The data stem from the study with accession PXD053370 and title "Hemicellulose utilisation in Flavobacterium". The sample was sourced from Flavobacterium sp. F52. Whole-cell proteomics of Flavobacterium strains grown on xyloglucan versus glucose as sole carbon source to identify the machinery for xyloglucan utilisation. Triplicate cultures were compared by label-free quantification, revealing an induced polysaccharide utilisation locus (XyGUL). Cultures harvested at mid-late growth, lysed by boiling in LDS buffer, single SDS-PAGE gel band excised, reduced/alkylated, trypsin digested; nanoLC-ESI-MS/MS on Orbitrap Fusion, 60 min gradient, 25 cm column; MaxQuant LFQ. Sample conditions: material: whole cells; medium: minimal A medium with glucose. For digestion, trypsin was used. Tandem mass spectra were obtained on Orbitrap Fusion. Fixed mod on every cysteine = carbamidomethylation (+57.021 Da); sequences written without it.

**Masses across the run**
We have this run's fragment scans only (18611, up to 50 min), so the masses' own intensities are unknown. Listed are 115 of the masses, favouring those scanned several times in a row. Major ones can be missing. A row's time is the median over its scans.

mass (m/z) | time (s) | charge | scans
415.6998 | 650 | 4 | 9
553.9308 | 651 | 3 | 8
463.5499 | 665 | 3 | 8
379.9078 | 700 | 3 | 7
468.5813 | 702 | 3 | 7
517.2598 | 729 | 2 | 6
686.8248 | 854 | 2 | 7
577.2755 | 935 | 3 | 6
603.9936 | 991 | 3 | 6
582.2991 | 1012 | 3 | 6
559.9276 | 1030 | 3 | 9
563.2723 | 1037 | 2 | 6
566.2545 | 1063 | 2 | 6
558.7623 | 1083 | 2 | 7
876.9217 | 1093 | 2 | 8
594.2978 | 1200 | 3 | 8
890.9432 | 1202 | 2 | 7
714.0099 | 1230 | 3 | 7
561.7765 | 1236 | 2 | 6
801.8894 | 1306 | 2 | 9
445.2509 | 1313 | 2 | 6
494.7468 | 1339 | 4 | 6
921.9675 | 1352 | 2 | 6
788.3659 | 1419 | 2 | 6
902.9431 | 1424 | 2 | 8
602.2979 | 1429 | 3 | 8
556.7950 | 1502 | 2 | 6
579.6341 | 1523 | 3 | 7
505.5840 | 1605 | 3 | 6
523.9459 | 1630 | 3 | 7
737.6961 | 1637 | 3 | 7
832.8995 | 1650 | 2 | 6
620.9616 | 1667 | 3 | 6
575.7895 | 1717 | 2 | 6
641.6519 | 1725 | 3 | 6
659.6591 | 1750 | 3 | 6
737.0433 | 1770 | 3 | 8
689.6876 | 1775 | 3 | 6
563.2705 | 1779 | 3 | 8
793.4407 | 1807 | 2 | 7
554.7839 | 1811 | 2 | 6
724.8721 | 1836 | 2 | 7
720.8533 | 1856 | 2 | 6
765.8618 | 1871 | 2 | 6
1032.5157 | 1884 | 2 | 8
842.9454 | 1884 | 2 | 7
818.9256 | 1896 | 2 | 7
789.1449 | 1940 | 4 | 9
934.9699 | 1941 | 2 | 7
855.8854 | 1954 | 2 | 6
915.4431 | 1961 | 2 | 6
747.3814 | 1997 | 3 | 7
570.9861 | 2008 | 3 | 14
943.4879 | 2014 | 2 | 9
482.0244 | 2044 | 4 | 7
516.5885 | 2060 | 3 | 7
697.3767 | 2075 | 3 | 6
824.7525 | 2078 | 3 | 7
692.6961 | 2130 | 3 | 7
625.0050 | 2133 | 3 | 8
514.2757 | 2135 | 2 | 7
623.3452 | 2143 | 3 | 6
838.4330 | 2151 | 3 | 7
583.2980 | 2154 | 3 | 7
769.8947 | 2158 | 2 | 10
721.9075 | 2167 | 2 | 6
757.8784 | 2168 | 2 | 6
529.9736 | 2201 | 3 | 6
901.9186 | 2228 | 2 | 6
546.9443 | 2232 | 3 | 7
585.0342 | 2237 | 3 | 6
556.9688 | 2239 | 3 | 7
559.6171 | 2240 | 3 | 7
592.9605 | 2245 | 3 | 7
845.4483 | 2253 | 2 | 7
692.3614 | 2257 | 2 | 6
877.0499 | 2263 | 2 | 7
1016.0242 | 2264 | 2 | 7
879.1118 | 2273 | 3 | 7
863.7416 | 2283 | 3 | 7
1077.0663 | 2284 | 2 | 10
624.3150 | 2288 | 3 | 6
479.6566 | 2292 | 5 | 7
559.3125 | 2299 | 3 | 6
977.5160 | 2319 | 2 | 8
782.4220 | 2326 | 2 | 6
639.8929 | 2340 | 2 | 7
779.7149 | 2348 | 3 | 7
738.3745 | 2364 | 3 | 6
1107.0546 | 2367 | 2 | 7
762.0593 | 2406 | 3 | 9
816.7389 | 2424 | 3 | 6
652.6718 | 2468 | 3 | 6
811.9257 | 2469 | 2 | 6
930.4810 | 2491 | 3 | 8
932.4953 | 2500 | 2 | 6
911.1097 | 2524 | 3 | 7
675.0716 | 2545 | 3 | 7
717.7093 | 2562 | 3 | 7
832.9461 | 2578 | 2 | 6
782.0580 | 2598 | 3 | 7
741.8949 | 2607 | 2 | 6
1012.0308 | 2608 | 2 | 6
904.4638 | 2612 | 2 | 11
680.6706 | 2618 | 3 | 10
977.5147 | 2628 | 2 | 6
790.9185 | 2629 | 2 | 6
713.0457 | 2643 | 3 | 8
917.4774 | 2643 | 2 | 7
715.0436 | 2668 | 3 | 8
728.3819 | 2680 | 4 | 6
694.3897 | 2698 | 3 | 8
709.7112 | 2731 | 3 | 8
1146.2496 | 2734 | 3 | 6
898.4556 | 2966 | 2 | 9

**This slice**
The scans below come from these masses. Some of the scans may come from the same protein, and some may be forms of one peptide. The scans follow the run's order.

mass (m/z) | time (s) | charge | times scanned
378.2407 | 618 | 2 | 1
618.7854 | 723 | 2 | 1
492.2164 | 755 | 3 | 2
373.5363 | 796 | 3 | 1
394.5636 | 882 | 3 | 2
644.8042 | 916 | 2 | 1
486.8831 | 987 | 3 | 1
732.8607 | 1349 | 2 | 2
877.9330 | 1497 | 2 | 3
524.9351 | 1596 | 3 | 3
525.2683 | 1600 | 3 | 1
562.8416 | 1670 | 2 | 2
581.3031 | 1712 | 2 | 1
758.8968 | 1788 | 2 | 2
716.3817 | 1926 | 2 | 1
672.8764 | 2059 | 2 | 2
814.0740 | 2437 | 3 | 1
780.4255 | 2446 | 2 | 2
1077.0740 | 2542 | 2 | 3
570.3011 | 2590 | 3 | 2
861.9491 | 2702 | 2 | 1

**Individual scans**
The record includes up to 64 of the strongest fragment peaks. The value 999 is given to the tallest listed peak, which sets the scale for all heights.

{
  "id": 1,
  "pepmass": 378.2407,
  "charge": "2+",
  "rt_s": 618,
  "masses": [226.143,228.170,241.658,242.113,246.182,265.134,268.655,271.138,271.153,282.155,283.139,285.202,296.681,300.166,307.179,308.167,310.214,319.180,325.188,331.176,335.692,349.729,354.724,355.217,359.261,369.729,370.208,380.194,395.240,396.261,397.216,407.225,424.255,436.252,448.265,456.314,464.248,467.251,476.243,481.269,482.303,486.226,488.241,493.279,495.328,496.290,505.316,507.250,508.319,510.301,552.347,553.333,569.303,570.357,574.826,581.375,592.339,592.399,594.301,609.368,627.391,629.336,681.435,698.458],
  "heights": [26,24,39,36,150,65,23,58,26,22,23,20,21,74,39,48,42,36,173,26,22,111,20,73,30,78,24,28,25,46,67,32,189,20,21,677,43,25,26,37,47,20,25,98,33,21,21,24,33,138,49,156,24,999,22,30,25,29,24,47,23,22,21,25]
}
Matched peaks: y2 = 246.182, y3 = 359.261, y4 = 456.314, y5 = 570.357, y6 = 698.458, y6^2+ = 349.729, b3 = 300.166, b4 = 397.216, b5 = 510.301, b6 = 609.368, y2-H2O = 228.170, y5-NH3 = 553.333, y6-NH3 = 681.435, b3-H2O = 282.155, b3-NH3 = 283.139, b4-NH3 = 380.194, b5-NH3 = 493.279, b6-NH3 = 592.339, a5 = 482.303, a6 = 581.375, prec-NH3^2+ = 369.729, int. NPIV = 424.255
Suggested sequence: GKNPIVK [confident]
From: Large ribosomal subunit protein uL6 (rplF, A0A444VWE7, Flavobacterium anhuiense)

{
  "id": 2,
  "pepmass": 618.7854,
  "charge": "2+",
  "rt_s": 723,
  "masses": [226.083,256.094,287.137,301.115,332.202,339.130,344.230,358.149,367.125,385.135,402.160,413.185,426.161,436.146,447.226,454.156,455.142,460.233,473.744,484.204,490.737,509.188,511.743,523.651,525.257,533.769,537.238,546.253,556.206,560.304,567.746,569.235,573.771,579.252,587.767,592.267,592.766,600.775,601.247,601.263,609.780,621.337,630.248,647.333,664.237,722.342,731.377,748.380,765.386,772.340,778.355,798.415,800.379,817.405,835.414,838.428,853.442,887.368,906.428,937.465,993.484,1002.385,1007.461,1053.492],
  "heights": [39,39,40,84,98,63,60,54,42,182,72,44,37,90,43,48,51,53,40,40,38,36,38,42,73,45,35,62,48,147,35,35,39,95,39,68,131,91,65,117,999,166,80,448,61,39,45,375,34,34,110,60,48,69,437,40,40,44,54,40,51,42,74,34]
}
Matched peaks: y4 = 447.226, y5 = 560.304, y6 = 647.333, y7 = 748.380, y8 = 835.414, y10 = 993.484, b3 = 301.115, b4 = 402.160, y8-H2O = 817.405, y11-NH3^2+ = 546.253, b2-H2O = 226.083, b4-NH3 = 385.135, b8-H2O = 772.340, b9-H2O = 887.368, b10-NH3 = 1002.385, prec-H2O^2+ = 609.780
Suggested sequence: QDGTSTSLDNAK [confident]
From: Outer membrane channel protein (BB050_03851, A0AAC9GJS0, Flavobacterium anhuiense)

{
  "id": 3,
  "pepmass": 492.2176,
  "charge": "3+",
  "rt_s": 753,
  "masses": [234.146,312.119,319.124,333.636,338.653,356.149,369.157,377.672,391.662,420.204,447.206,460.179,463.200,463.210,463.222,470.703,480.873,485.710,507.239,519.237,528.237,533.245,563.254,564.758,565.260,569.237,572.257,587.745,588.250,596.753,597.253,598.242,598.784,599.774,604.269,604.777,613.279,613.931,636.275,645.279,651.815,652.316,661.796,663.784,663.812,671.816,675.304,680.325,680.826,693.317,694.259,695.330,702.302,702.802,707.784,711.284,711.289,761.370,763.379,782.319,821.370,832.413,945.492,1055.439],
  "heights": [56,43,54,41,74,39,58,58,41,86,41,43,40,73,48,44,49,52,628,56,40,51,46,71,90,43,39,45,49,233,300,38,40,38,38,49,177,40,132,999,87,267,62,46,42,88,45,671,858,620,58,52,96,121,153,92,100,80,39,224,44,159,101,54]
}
Matched peaks: y2 = 234.146, y6 = 693.317, y8 = 821.370, y11^2+ = 596.753, y12^2+ = 645.279, y13^2+ = 702.302, b4 = 420.204, b5 = 507.239, b7 = 711.289, b7^2+ = 356.149, b8 = 782.319, b8^2+ = 391.662, b10 = 1055.439, y6-H2O = 675.304, y6-NH3^2+ = 338.653, y11-CH4SO^2+ = 564.758, y11-H2O^2+ = 587.745, y11-NH3^2+ = 588.250, y12-CH4SO^2+ = 613.279, y12-H2O^2+ = 636.275, b6-NH3^2+ = 319.124, b7-NH3 = 694.259, int. WSAD = 460.179, y11-CH4SO^2+ isotope = 565.260, y11^2+ isotope = 597.253, y13^2+ isotope = 702.802
Suggested sequence: ANPHSM(+15.99)GAWSADSK [confident]
From: Isocitrate dehydrogenase [NADP] (SAMN02927916_1731, A0ABY0LKU1, Flavobacterium anhuiense)

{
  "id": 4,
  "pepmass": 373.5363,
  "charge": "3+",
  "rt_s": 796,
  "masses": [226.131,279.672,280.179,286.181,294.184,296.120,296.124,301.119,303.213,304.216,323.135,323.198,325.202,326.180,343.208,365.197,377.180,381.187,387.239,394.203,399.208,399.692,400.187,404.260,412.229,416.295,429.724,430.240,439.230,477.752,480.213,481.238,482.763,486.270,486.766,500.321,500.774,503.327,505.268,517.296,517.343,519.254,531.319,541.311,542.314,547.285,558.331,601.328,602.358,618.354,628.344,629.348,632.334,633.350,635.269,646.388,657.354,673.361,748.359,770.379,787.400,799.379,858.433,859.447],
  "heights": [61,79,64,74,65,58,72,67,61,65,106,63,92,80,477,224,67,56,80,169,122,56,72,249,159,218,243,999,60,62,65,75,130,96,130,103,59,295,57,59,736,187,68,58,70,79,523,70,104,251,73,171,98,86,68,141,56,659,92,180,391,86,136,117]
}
Matched peaks: y3 = 343.208, y4 = 430.240, y5 = 558.331, y5^2+ = 279.672, y6 = 673.361, y7 = 787.400, y7^2+ = 394.203, y8 = 858.433, y8^2+ = 429.724, y9^2+ = 486.270, y3-NH3 = 326.180, y4-H2O = 412.229, y5-NH3 = 541.311, y7-NH3 = 770.379, y9-NH3^2+ = 477.752
Suggested sequence: FLANDKSPAR [confident]
From: Isocitrate dehydrogenase [NADP] (SAMN02927916_1731, A0ABY0LKU1, Flavobacterium anhuiense)

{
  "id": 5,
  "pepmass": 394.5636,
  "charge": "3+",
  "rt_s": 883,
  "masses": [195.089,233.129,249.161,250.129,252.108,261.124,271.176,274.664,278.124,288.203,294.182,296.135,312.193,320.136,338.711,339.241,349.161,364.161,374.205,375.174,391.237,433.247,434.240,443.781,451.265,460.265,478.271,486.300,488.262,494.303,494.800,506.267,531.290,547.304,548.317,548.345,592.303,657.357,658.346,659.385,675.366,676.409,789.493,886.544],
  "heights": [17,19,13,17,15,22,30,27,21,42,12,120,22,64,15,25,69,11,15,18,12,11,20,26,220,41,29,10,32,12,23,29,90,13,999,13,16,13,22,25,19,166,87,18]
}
Matched peaks: y2 = 288.203, y3 = 451.265, y4 = 548.317, y4^2+ = 274.664, y5 = 676.409, y5^2+ = 338.711, y6 = 789.493, y7 = 886.544, y7^2+ = 443.781, y8^2+ = 494.303, b2 = 195.089, b3 = 296.135, b5 = 506.267, y2-NH3 = 271.176, y3-NH3 = 434.240, y4-NH3 = 531.290, y5-NH3 = 659.385, b3-H2O = 278.124, b4-H2O = 375.174, b5-H2O = 488.262, int. PY-CO = 233.129, int. PY = 261.124, int. TPI-H2O = 294.182, int. TPI = 312.193, int. PIK = 339.241, int. PYL = 374.205
Suggested sequence: GHTPIKPYLR [confident]
From: Alkyl hydroperoxide reductase subunit AhpC (Peroxiredoxin) (SAMN02927916_3043, A0ABY0LVU8, Flavobacterium anhuiense)

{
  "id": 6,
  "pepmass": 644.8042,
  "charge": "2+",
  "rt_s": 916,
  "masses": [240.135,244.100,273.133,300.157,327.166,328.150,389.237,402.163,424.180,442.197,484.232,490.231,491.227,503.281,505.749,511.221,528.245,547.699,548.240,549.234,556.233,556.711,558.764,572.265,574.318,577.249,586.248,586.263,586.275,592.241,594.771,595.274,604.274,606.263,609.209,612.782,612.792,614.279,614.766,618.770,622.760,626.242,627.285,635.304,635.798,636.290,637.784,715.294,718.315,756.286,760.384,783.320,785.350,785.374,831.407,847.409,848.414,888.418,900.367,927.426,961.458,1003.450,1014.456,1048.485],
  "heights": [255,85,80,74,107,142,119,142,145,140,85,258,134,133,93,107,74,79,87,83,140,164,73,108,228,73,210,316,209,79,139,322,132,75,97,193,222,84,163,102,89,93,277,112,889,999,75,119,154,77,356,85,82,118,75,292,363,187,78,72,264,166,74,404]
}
Matched peaks: y4 = 490.231, y5 = 604.274, y6 = 718.315, y7 = 831.407, y8 = 888.418, y5-H2O = 586.263, prec-H2O^2+ = 635.798, prec-NH3^2+ = 636.290
Suggested sequence: TGQNGLNNPDMK [fairly confident]
From: AsmA protein (SAMN02927916_0029, A0ABY0M4R3, Flavobacterium anhuiense)

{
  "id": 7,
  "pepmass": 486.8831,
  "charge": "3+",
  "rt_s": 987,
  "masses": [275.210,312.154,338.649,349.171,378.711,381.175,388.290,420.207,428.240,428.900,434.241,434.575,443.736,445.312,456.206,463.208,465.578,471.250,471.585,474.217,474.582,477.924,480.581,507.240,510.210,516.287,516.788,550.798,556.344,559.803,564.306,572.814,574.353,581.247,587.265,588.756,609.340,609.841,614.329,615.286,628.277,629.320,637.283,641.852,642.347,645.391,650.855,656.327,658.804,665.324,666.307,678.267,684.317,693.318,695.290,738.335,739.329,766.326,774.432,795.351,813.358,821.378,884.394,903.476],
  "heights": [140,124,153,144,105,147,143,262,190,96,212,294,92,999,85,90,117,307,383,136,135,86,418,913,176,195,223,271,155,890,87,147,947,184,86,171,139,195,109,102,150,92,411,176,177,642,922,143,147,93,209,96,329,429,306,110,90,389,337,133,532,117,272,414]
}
Relative to scan 3, the neutral mass is about 16.00 Da lighter. Recurring here: scan 3's y6 and y8. Shifted by that mass, divided by the ion's charge: scan 3's b7 to 695.290, b8 to 766.326, y11^2+ to 588.756, y12^2+ to 637.283.
Matched peaks: y3 = 349.171, y6 = 693.318, y8 = 821.378, y11^2+ = 588.756, y12^2+ = 637.283, y13^3+ = 463.208, b7 = 695.290, b8 = 766.326, y6-NH3^2+ = 338.649, y12-H2O^2+ = 628.277, b7-NH3 = 678.267, a8 = 738.335, int. PHSMG = 510.210, int. PHSMGA = 581.247
Suggested sequence: ANPHSMGAWSADSK [confident]
From: Isocitrate dehydrogenase [NADP] (SAMN02927916_1731, A0ABY0LKU1, Flavobacterium anhuiense)

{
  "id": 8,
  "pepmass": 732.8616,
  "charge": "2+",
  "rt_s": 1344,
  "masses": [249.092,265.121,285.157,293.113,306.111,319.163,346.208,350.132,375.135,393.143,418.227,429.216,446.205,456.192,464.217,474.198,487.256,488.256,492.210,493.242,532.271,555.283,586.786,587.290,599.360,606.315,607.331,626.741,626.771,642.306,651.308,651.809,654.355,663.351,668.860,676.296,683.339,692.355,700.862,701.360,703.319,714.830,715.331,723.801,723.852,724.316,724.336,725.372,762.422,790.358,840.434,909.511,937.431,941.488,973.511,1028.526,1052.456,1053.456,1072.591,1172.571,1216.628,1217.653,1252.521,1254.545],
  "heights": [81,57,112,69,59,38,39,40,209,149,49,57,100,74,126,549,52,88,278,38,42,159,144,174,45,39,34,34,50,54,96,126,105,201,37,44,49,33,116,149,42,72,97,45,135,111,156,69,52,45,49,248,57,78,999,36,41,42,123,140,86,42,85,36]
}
Matched peaks: y3 = 346.208, y4 = 493.242, y6 = 663.351, y7 = 762.422, y9 = 973.511, y9^2+ = 487.256, y10 = 1072.591, y12 = 1216.628, b2 = 249.092, b3 = 306.111, b4 = 393.143, b5 = 492.210, b7 = 703.319, y9-CH4SO = 909.511, b4-H2O = 375.135, b5-H2O = 474.198, a5 = 464.217, prec-CH4SO^2+ = 700.862, prec-H2O^2+ = 723.852, prec-NH3^2+ = 724.336, prec-CH4SO^2+ isotope = 701.360
Suggested sequence: TM(+15.99)GSVPNVGLM(+15.99)AQK [confident]
From: Isocitrate dehydrogenase [NADP] (SAMN02927916_1731, A0ABY0LKU1, Flavobacterium anhuiense)

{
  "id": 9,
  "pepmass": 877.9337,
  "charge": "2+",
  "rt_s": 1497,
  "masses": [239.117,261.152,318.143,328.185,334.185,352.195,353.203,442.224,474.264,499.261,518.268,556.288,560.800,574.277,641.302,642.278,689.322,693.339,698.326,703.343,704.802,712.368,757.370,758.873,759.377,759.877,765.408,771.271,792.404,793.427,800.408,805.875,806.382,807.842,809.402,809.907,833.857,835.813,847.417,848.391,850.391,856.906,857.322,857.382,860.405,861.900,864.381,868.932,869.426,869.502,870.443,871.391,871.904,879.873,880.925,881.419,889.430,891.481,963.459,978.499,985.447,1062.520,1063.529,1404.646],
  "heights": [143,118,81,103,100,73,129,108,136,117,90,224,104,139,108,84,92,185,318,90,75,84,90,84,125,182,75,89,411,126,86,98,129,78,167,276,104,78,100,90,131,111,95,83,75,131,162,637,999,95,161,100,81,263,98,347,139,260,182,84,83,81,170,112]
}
Matched peaks: y2 = 261.152, y4 = 474.264, y8 = 864.381, y9 = 963.459, y10 = 1062.520, y14^2+ = 758.873, y15^2+ = 809.402, b2 = 239.117, b3 = 352.195, b4 = 499.261, b5 = 556.288, b6 = 693.339, b7 = 792.404, b8 = 891.481, b9 = 978.499, b10^2+ = 518.268, b12^2+ = 641.302, b13^2+ = 698.326, y15-H2O^2+ = 800.408, b3-H2O = 334.185, b13-H2O^2+ = 689.322, prec-H2O^2+ = 868.932, prec-NH3^2+ = 869.426, y14^2+ isotope = 759.377, y14^2+ 2nd isotope = 759.877, y15^2+ isotope = 809.907
Suggested sequence: HTIFGHVVSGMDNVNK [confident]

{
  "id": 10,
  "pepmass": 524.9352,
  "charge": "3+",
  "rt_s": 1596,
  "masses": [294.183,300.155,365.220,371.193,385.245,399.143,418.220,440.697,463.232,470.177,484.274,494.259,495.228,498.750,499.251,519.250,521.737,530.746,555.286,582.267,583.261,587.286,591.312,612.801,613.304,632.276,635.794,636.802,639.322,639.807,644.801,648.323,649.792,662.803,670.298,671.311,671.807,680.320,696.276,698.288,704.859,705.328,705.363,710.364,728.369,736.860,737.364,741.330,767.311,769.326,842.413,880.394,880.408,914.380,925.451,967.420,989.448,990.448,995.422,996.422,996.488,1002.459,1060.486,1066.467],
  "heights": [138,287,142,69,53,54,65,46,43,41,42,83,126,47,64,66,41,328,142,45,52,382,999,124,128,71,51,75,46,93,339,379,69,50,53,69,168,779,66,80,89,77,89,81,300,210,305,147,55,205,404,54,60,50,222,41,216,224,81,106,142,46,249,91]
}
Matched peaks: none
Suggested sequence: not identified
Several fragments fit a peptide of similar m/z: VLADLAM(+15.99)NHPEAFK/3 at m/z 524.60, with y2 = 294.183, y3 = 365.220, y4 = 494.259, y5 = 591.312, y6 = 728.369, y7 = 842.413, y8 = 989.448, y9 = 1060.486

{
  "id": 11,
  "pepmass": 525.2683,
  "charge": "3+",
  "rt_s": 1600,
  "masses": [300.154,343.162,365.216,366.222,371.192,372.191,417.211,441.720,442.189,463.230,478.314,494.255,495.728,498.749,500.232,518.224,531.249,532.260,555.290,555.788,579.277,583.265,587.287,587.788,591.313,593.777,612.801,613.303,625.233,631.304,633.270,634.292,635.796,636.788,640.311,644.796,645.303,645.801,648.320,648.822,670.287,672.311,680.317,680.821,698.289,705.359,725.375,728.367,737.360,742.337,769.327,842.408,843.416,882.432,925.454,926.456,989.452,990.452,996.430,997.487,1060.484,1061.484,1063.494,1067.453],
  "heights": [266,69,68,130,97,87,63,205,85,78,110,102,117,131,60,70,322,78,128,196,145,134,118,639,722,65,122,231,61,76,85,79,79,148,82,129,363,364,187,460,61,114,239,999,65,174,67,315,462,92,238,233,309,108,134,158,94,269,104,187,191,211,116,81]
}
Matched peaks: none
Suggested sequence: no reliable match

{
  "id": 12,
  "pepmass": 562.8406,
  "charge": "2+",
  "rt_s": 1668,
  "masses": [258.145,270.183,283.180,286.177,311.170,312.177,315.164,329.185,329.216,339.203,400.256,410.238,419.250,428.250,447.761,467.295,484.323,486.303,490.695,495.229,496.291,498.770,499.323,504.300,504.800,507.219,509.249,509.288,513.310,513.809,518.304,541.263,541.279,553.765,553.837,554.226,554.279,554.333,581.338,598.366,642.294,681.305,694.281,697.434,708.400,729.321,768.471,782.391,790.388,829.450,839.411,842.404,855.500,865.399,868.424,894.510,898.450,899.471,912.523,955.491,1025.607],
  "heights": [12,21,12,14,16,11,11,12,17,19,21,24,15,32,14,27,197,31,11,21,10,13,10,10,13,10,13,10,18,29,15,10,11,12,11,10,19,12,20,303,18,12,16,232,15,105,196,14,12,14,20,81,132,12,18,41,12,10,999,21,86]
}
Matched peaks: y4 = 484.323, y5 = 598.366, y6 = 697.434, y7 = 768.471, y8 = 855.500, y9 = 912.523, y10 = 1025.607, y10^2+ = 513.310, b3 = 270.183, b5 = 428.250, y4-NH3 = 467.295, y5-NH3 = 581.338, y8-H2O^2+ = 419.250, y9-H2O = 894.510, y9-H2O^2+ = 447.761, y10-H2O^2+ = 504.300, b4-H2O = 339.203, b5-H2O = 410.238, a5 = 400.256, prec-H2O^2+ = 553.837, prec-NH3^2+ = 554.333, int. LGS = 258.145, int. VNP = 311.170, int. GSAV = 315.164
Suggested sequence: VLGSAVNPVLR [confident]
From: Isocitrate dehydrogenase [NADP] (SAMN02927916_1731, A0ABY0LKU1, Flavobacterium anhuiense)

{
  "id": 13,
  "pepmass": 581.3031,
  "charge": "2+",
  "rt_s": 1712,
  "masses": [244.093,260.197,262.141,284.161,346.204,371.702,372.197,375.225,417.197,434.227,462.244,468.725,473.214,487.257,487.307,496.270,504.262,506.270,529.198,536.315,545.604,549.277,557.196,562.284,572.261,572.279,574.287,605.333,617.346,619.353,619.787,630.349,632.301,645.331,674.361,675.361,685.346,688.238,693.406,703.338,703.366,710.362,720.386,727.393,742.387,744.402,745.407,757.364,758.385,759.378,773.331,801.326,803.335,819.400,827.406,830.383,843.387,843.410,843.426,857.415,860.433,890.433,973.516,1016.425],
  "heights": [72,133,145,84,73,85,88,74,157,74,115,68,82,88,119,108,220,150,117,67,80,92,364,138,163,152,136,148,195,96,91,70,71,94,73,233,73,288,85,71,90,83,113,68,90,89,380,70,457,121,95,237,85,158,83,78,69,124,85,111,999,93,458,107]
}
Matched peaks: y2 = 260.197, y3 = 375.225, y4 = 504.262, y5 = 617.346, y6 = 745.407, y7 = 860.433, y8 = 973.516, y8^2+ = 487.257, b4 = 417.197, y6-H2O = 727.393, y7-NH3 = 843.410, b3-H2O = 284.161
Suggested sequence: STLDQIEDIK [confident]
From: Beta-carotene 15,15'-monooxygenase (BB050_02874, A0AAC9D3T1, Flavobacterium anhuiense)

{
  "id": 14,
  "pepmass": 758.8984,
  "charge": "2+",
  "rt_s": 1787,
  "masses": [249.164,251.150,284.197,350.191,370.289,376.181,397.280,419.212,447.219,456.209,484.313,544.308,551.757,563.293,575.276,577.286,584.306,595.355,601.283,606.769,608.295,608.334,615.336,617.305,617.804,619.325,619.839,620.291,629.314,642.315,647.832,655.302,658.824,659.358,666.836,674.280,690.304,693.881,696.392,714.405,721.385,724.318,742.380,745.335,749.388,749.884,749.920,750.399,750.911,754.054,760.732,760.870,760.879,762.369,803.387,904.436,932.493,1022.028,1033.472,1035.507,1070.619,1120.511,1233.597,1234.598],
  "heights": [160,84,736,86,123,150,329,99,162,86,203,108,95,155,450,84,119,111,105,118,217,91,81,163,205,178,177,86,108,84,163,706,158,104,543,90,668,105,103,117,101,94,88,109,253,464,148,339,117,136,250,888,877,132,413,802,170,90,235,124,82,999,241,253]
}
Matched peaks: y3 = 376.181, y4 = 447.219, y5 = 575.276, y6 = 690.304, y7 = 803.387, y8 = 904.436, y9 = 1033.472, y10 = 1120.511, y11 = 1233.597, y11^2+ = 617.305, y12^2+ = 666.836, b3 = 284.197, b4 = 397.280, b5 = 484.313, b7 = 714.405, y10-H2O^2+ = 551.757, y11-H2O^2+ = 608.295, b7-H2O = 696.392, prec-H2O^2+ = 749.884, y11^2+ isotope = 617.804, y11 isotope = 1234.598
Suggested sequence: AIVLSETLDQANDK [confident]
From: Isocitrate dehydrogenase [NADP] (SAMN02927916_1731, A0ABY0LKU1, Flavobacterium anhuiense)

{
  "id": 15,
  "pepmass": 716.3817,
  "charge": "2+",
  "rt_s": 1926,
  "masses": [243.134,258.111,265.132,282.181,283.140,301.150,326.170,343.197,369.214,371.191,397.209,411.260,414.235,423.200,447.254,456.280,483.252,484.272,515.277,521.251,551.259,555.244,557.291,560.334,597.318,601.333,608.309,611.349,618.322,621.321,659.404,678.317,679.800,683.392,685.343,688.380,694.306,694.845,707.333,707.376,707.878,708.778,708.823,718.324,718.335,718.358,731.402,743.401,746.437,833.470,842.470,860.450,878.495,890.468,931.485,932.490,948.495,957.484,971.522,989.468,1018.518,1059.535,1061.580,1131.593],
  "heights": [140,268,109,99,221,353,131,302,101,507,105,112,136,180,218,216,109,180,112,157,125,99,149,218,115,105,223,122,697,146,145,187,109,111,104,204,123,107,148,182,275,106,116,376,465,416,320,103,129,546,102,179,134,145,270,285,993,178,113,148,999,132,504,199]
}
Matched peaks: y4 = 447.254, y5 = 560.334, y6 = 659.404, y7 = 746.437, y8 = 833.470, y9 = 948.495, y10 = 1061.580, b4 = 371.191, b5 = 484.272, y3-NH3 = 343.197, a5 = 456.280, prec-H2O^2+ = 707.376, prec-NH3^2+ = 707.878, int. SVN-H2O = 283.140, int. SVN = 301.150, int. LSVN = 414.235
Suggested sequence: AGEIIDSSVLSVNK [fairly confident]
From: Isocitrate dehydrogenase [NADP] (SAMN02927916_1731, A0ABY0LKU1, Flavobacterium anhuiense)

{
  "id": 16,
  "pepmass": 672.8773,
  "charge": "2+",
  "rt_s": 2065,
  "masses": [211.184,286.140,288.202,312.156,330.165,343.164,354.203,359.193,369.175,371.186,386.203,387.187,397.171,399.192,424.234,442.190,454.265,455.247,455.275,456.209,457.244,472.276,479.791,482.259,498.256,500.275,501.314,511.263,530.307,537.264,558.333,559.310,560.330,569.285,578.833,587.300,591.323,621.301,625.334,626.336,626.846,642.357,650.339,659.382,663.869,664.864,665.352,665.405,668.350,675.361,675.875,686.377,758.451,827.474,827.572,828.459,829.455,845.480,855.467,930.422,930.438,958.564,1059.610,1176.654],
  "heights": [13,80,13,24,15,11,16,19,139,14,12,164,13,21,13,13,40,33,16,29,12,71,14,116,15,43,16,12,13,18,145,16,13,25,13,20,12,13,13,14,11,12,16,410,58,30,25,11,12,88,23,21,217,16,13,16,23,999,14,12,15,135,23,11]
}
Matched peaks: y2 = 288.202, y4 = 501.314, y5 = 558.333, y6 = 659.382, y7 = 758.451, y8 = 845.480, y9 = 958.564, y9^2+ = 479.791, y10 = 1059.610, y10^2+ = 530.307, b3 = 286.140, b4 = 387.187, b5 = 500.275, b6 = 587.300, b7 = 686.377, y6-NH3 = 642.357, y8-H2O = 827.474, y8-NH3 = 828.459, b4-H2O = 369.175, b5-H2O = 482.259, b6-H2O = 569.285, b7-H2O = 668.350, a4 = 359.193, a5 = 472.276, a6 = 559.310, prec-H2O^2+ = 663.869, int. LDT-H2O = 312.156, int. LDT = 330.165
Suggested sequence: GLDTISVTGNVLR [confident]
From: Isocitrate dehydrogenase [NADP] (SAMN02927916_1731, A0ABY0LKU1, Flavobacterium anhuiense)

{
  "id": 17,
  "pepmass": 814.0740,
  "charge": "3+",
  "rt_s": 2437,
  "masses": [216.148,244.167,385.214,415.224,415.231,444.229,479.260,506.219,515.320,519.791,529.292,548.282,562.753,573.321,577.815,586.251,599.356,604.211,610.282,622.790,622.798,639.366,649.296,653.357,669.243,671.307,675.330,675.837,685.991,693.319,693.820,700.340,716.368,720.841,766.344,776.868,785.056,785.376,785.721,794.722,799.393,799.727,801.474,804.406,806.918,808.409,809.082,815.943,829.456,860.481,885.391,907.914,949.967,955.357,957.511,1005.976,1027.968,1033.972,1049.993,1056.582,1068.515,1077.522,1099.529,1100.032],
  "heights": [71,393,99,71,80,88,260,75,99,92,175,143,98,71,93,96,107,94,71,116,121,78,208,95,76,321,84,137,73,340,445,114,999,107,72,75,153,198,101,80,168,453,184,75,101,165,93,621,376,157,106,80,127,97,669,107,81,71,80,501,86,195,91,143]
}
Matched peaks: none
Suggested sequence: not identified

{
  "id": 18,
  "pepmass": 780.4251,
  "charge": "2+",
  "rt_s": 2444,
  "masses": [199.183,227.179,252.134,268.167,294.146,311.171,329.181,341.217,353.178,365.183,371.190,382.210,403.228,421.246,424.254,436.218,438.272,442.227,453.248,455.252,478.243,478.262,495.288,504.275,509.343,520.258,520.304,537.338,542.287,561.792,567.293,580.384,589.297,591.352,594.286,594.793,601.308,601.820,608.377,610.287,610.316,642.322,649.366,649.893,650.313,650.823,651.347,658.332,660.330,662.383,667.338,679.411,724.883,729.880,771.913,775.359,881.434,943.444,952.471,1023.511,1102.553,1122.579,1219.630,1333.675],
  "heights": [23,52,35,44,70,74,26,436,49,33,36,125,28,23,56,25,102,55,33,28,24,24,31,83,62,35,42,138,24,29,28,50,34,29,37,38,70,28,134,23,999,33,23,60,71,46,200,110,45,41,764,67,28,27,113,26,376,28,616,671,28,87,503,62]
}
Matched peaks: y3 = 403.228, y4 = 504.275, y5 = 651.347, y7 = 881.434, y8 = 952.471, y9 = 1023.511, y10 = 1122.579, y10^2+ = 561.792, y11 = 1219.630, y11^2+ = 610.316, y12 = 1333.675, y12^2+ = 667.338, b2 = 227.179, b3 = 341.217, b4 = 438.272, b5 = 537.338, b6 = 608.377, b7 = 679.411, y11-H2O^2+ = 601.308, y12-H2O^2+ = 658.332, b4-NH3 = 421.246, b5-NH3 = 520.304, b6-NH3 = 591.352, b7-NH3 = 662.383, a2 = 199.183, a5 = 509.343, a6 = 580.384, prec-NH3^2+ = 771.913, int. PVA = 268.167, int. NPV = 311.171, int. NPVA = 382.210, int. LNPV = 424.254
Suggested sequence: ILNPVAATEFTLDR [confident]
From: Isocitrate dehydrogenase [NADP] (SAMN02927916_1731, A0ABY0LKU1, Flavobacterium anhuiense)

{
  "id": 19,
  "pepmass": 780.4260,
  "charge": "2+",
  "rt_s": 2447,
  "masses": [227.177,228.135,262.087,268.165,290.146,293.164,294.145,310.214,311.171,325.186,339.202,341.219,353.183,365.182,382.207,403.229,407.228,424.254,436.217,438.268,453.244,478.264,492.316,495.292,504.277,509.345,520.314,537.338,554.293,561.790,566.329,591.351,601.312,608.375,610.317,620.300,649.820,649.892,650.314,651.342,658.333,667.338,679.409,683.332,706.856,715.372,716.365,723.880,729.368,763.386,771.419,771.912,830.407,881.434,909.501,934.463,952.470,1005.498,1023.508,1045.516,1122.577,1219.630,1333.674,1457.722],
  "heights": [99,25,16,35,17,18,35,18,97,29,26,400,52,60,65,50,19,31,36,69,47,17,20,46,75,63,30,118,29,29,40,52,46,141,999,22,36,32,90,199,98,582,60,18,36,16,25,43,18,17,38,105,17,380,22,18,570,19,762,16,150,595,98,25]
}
Same precursor as scan 18 and at about the same time. Recurring here: that scan's y8, y9, y10, y10^2+, y11, y11^2+, y12 and y12^2+.
Matched peaks: y2 = 290.146, y3 = 403.229, y4 = 504.277, y5 = 651.342, y7 = 881.434, y8 = 952.470, y9 = 1023.508, y10 = 1122.577, y10^2+ = 561.790, y11 = 1219.630, y11^2+ = 610.317, y12 = 1333.674, y12^2+ = 667.338, y13^2+ = 723.880, b2 = 227.177, b3 = 341.219, b4 = 438.268, b5 = 537.338, b6 = 608.375, b7 = 679.409, b9 = 909.501, y8-H2O = 934.463, y9-H2O = 1005.498, y11-H2O^2+ = 601.312, y12-H2O^2+ = 658.333, y13-NH3^2+ = 715.372, b5-NH3 = 520.314, b6-NH3 = 591.351, a5 = 509.345, prec-H2O^2+ = 771.419, prec-NH3^2+ = 771.912, int. LN = 228.135, int. PVA = 268.165, int. NPV = 311.171, int. LNP = 325.186, int. PVAA = 339.202, int. NPVA = 382.207, int. LNPV = 424.254
Suggested sequence: ILNPVAATEFTLDR [confident]
From: Isocitrate dehydrogenase [NADP] (SAMN02927916_1731, A0ABY0LKU1, Flavobacterium anhuiense)

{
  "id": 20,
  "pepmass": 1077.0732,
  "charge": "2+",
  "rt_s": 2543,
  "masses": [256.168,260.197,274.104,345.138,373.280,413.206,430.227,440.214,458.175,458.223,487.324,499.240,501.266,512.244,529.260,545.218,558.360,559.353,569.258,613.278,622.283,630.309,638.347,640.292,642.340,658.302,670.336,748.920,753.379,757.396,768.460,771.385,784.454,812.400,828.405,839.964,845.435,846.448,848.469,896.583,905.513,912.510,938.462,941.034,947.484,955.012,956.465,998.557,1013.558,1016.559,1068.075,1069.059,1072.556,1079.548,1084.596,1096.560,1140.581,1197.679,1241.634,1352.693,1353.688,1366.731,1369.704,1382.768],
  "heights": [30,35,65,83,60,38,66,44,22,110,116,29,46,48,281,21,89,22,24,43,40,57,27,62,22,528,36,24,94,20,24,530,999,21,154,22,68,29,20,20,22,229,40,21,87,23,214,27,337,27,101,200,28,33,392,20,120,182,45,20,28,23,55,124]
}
Matched peaks: y2 = 260.197, y3 = 373.280, y4 = 487.324, y5 = 558.360, y7 = 784.454, y8 = 912.510, y9 = 1013.558, y10 = 1084.596, y11 = 1197.679, y13 = 1382.768, y16^2+ = 848.469, b3 = 274.104, b4 = 345.138, b5 = 458.223, b6 = 529.260, b7 = 658.302, b8 = 771.385, b9 = 828.405, b10 = 956.465, b12 = 1140.581, b13 = 1241.634, b14 = 1369.704, b5-H2O = 440.214, b7-H2O = 640.292, b8-H2O = 753.379, b10-H2O = 938.462, a5 = 430.227, a6 = 501.266, a7 = 630.309, prec-H2O^2+ = 1068.075, int. PEANII = 638.347
Suggested sequence: TGDALAELGQLATQPEANIIK [confident]
From: Isocitrate dehydrogenase [NADP] (SAMN02927916_1731, A0ABY0LKU1, Flavobacterium anhuiense)

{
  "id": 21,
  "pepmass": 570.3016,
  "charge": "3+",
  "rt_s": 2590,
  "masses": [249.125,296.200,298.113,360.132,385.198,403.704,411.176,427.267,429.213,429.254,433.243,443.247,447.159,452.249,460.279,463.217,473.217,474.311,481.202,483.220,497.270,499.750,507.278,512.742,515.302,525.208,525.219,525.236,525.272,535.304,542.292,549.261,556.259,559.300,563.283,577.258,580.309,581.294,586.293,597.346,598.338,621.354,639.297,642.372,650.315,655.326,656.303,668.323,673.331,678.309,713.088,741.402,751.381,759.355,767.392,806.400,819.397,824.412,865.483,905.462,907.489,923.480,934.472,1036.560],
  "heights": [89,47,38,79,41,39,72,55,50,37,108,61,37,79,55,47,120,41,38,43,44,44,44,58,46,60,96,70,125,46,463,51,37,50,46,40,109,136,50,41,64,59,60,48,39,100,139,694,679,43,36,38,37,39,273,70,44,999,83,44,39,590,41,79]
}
Matched peaks: y4 = 452.249, y5 = 581.294, y6 = 668.323, y7 = 767.392, y8 = 824.412, y9 = 923.480, y10 = 1036.560, b6 = 673.331, y5-H2O = 563.283, y6-H2O = 650.315, y8-H2O = 806.400, y8-H2O^2+ = 403.704, y9-H2O = 905.462, b6-H2O = 655.326, b6-NH3 = 656.303, int. FT = 249.125
Suggested sequence: ALINNM(+15.99)IVGVSEGFTK [fairly confident]
From: a variant or close relative of Large ribosomal subunit protein uL6 (rplF, A0A444VWE7, Flavobacterium anhuiense)

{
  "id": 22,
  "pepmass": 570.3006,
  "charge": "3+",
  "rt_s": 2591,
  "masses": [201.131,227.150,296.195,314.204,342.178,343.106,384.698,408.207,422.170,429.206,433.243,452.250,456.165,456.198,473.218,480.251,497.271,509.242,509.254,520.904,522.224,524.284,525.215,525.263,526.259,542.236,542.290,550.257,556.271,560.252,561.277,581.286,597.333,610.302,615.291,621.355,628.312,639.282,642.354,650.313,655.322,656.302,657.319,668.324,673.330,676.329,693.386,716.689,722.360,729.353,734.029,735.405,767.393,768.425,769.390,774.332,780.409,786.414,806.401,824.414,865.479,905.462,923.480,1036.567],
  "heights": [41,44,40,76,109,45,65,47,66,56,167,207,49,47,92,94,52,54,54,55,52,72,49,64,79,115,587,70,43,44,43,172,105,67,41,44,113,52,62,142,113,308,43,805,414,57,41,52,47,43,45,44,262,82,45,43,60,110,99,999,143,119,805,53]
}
The same precursor as scan 21 and at about the same time. Shared peaks include scan 21's b6, y4, y5, y6, y7, y8, y9 and y10.
Matched peaks: y4 = 452.250, y5 = 581.286, y6 = 668.324, y7 = 767.393, y8 = 824.414, y9 = 923.480, y10 = 1036.567, b6 = 673.330, b7 = 786.414, y6-H2O = 650.313, y8-H2O = 806.401, y9-H2O = 905.462, b6-H2O = 655.322, b6-NH3 = 656.302, b7-NH3 = 769.390, int. INN = 342.178
Suggested sequence: ALINNM(+15.99)IVGVSEGFTK [fairly confident]
From: a variant or close relative of Large ribosomal subunit protein uL6 (rplF, A0A444VWE7, Flavobacterium anhuiense)

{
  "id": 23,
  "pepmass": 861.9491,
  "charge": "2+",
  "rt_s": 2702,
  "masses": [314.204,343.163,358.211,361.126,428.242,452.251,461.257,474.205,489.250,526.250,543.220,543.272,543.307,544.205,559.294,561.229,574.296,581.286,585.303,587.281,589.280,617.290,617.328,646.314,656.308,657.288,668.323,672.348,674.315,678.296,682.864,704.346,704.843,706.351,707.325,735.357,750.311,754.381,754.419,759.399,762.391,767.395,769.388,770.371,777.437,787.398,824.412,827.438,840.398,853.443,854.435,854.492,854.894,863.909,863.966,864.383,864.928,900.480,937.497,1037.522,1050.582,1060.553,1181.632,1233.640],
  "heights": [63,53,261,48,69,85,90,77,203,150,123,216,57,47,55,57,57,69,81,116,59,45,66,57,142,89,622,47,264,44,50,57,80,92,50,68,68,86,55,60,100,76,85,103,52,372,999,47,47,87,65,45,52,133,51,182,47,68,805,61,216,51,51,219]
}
Matched peaks: y4 = 452.251, y5 = 581.286, y6 = 668.323, y7 = 767.395, y8 = 824.412, y9 = 937.497, y10 = 1050.582, y13-H2O^2+ = 704.346, y13-NH3^2+ = 704.843, b6-NH3 = 656.308, b7-NH3 = 769.388, prec-NH3^2+ = 853.443
Suggested sequence: ALINNM(+15.99)ILGVSEGFTK [fairly confident]
From: Large ribosomal subunit protein uL6 (rplF, A0A444VWE7, Flavobacterium anhuiense)

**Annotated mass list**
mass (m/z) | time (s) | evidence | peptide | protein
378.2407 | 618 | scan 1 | GKNPIVK | rplF
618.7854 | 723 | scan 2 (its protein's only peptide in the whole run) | QDGTSTSLDNAK | Outer membrane channel protein (A0AAC9GJS0) (rests on one peptide)
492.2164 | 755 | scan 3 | ANPHSM(+15.99)GAWSADSK | Isocitrate dehydrogenase [NADP] (A0ABY0LKU1)
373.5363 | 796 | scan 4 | FLANDKSPAR | Isocitrate dehydrogenase [NADP] (A0ABY0LKU1)
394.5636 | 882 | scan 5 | GHTPIKPYLR | Alkyl hydroperoxide reductase subunit AhpC (Peroxiredoxin) (A0ABY0LVU8)
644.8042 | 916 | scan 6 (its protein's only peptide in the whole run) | TGQNGLNNPDMK | AsmA protein (A0ABY0M4R3) (rests on one peptide)
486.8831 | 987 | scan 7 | ANPHSMGAWSADSK | Isocitrate dehydrogenase [NADP] (A0ABY0LKU1)
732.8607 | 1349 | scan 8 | TM(+15.99)GSVPNVGLM(+15.99)AQK | Isocitrate dehydrogenase [NADP] (A0ABY0LKU1)
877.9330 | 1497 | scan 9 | HTIFGHVVSGMDNVNK | -
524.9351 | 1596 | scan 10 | no label | -
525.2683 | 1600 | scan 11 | no label | -
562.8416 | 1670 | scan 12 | VLGSAVNPVLR | Isocitrate dehydrogenase [NADP] (A0ABY0LKU1)
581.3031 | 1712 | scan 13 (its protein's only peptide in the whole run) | STLDQIEDIK | Beta-carotene 15,15'-monooxygenase (A0AAC9D3T1) (rests on one peptide)
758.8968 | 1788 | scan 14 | AIVLSETLDQANDK | Isocitrate dehydrogenase [NADP] (A0ABY0LKU1)
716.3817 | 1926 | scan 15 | AGEIIDSSVLSVNK | Isocitrate dehydrogenase [NADP] (A0ABY0LKU1)
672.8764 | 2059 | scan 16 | GLDTISVTGNVLR | Isocitrate dehydrogenase [NADP] (A0ABY0LKU1)
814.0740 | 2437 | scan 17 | no label | -
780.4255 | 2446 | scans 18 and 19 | ILNPVAATEFTLDR | Isocitrate dehydrogenase [NADP] (A0ABY0LKU1)
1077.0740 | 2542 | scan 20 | TGDALAELGQLATQPEANIIK | Isocitrate dehydrogenase [NADP] (A0ABY0LKU1)
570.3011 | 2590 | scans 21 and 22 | ALINNM(+15.99)IVGVSEGFTK | a variant or close relative of rplF
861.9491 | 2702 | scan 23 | ALINNM(+15.99)ILGVSEGFTK | rplF

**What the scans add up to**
- Scans 1, 21, 22 and 23: 3 peptides of Large ribosomal subunit protein uL6 (rplF, A0A444VWE7, Flavobacterium anhuiense) or of its close relatives.
- Scans 3, 4, 7, 8, 12, 14, 15, 16, 18, 19 and 20: 9 peptides of Isocitrate dehydrogenase [NADP] (SAMN02927916_1731, A0ABY0LKU1, Flavobacterium anhuiense). These scans cover residues 62-82, 129-139, 157-170, 218-231, 401-414, 516-529, 533-545 and 624-647 of its 739 residues.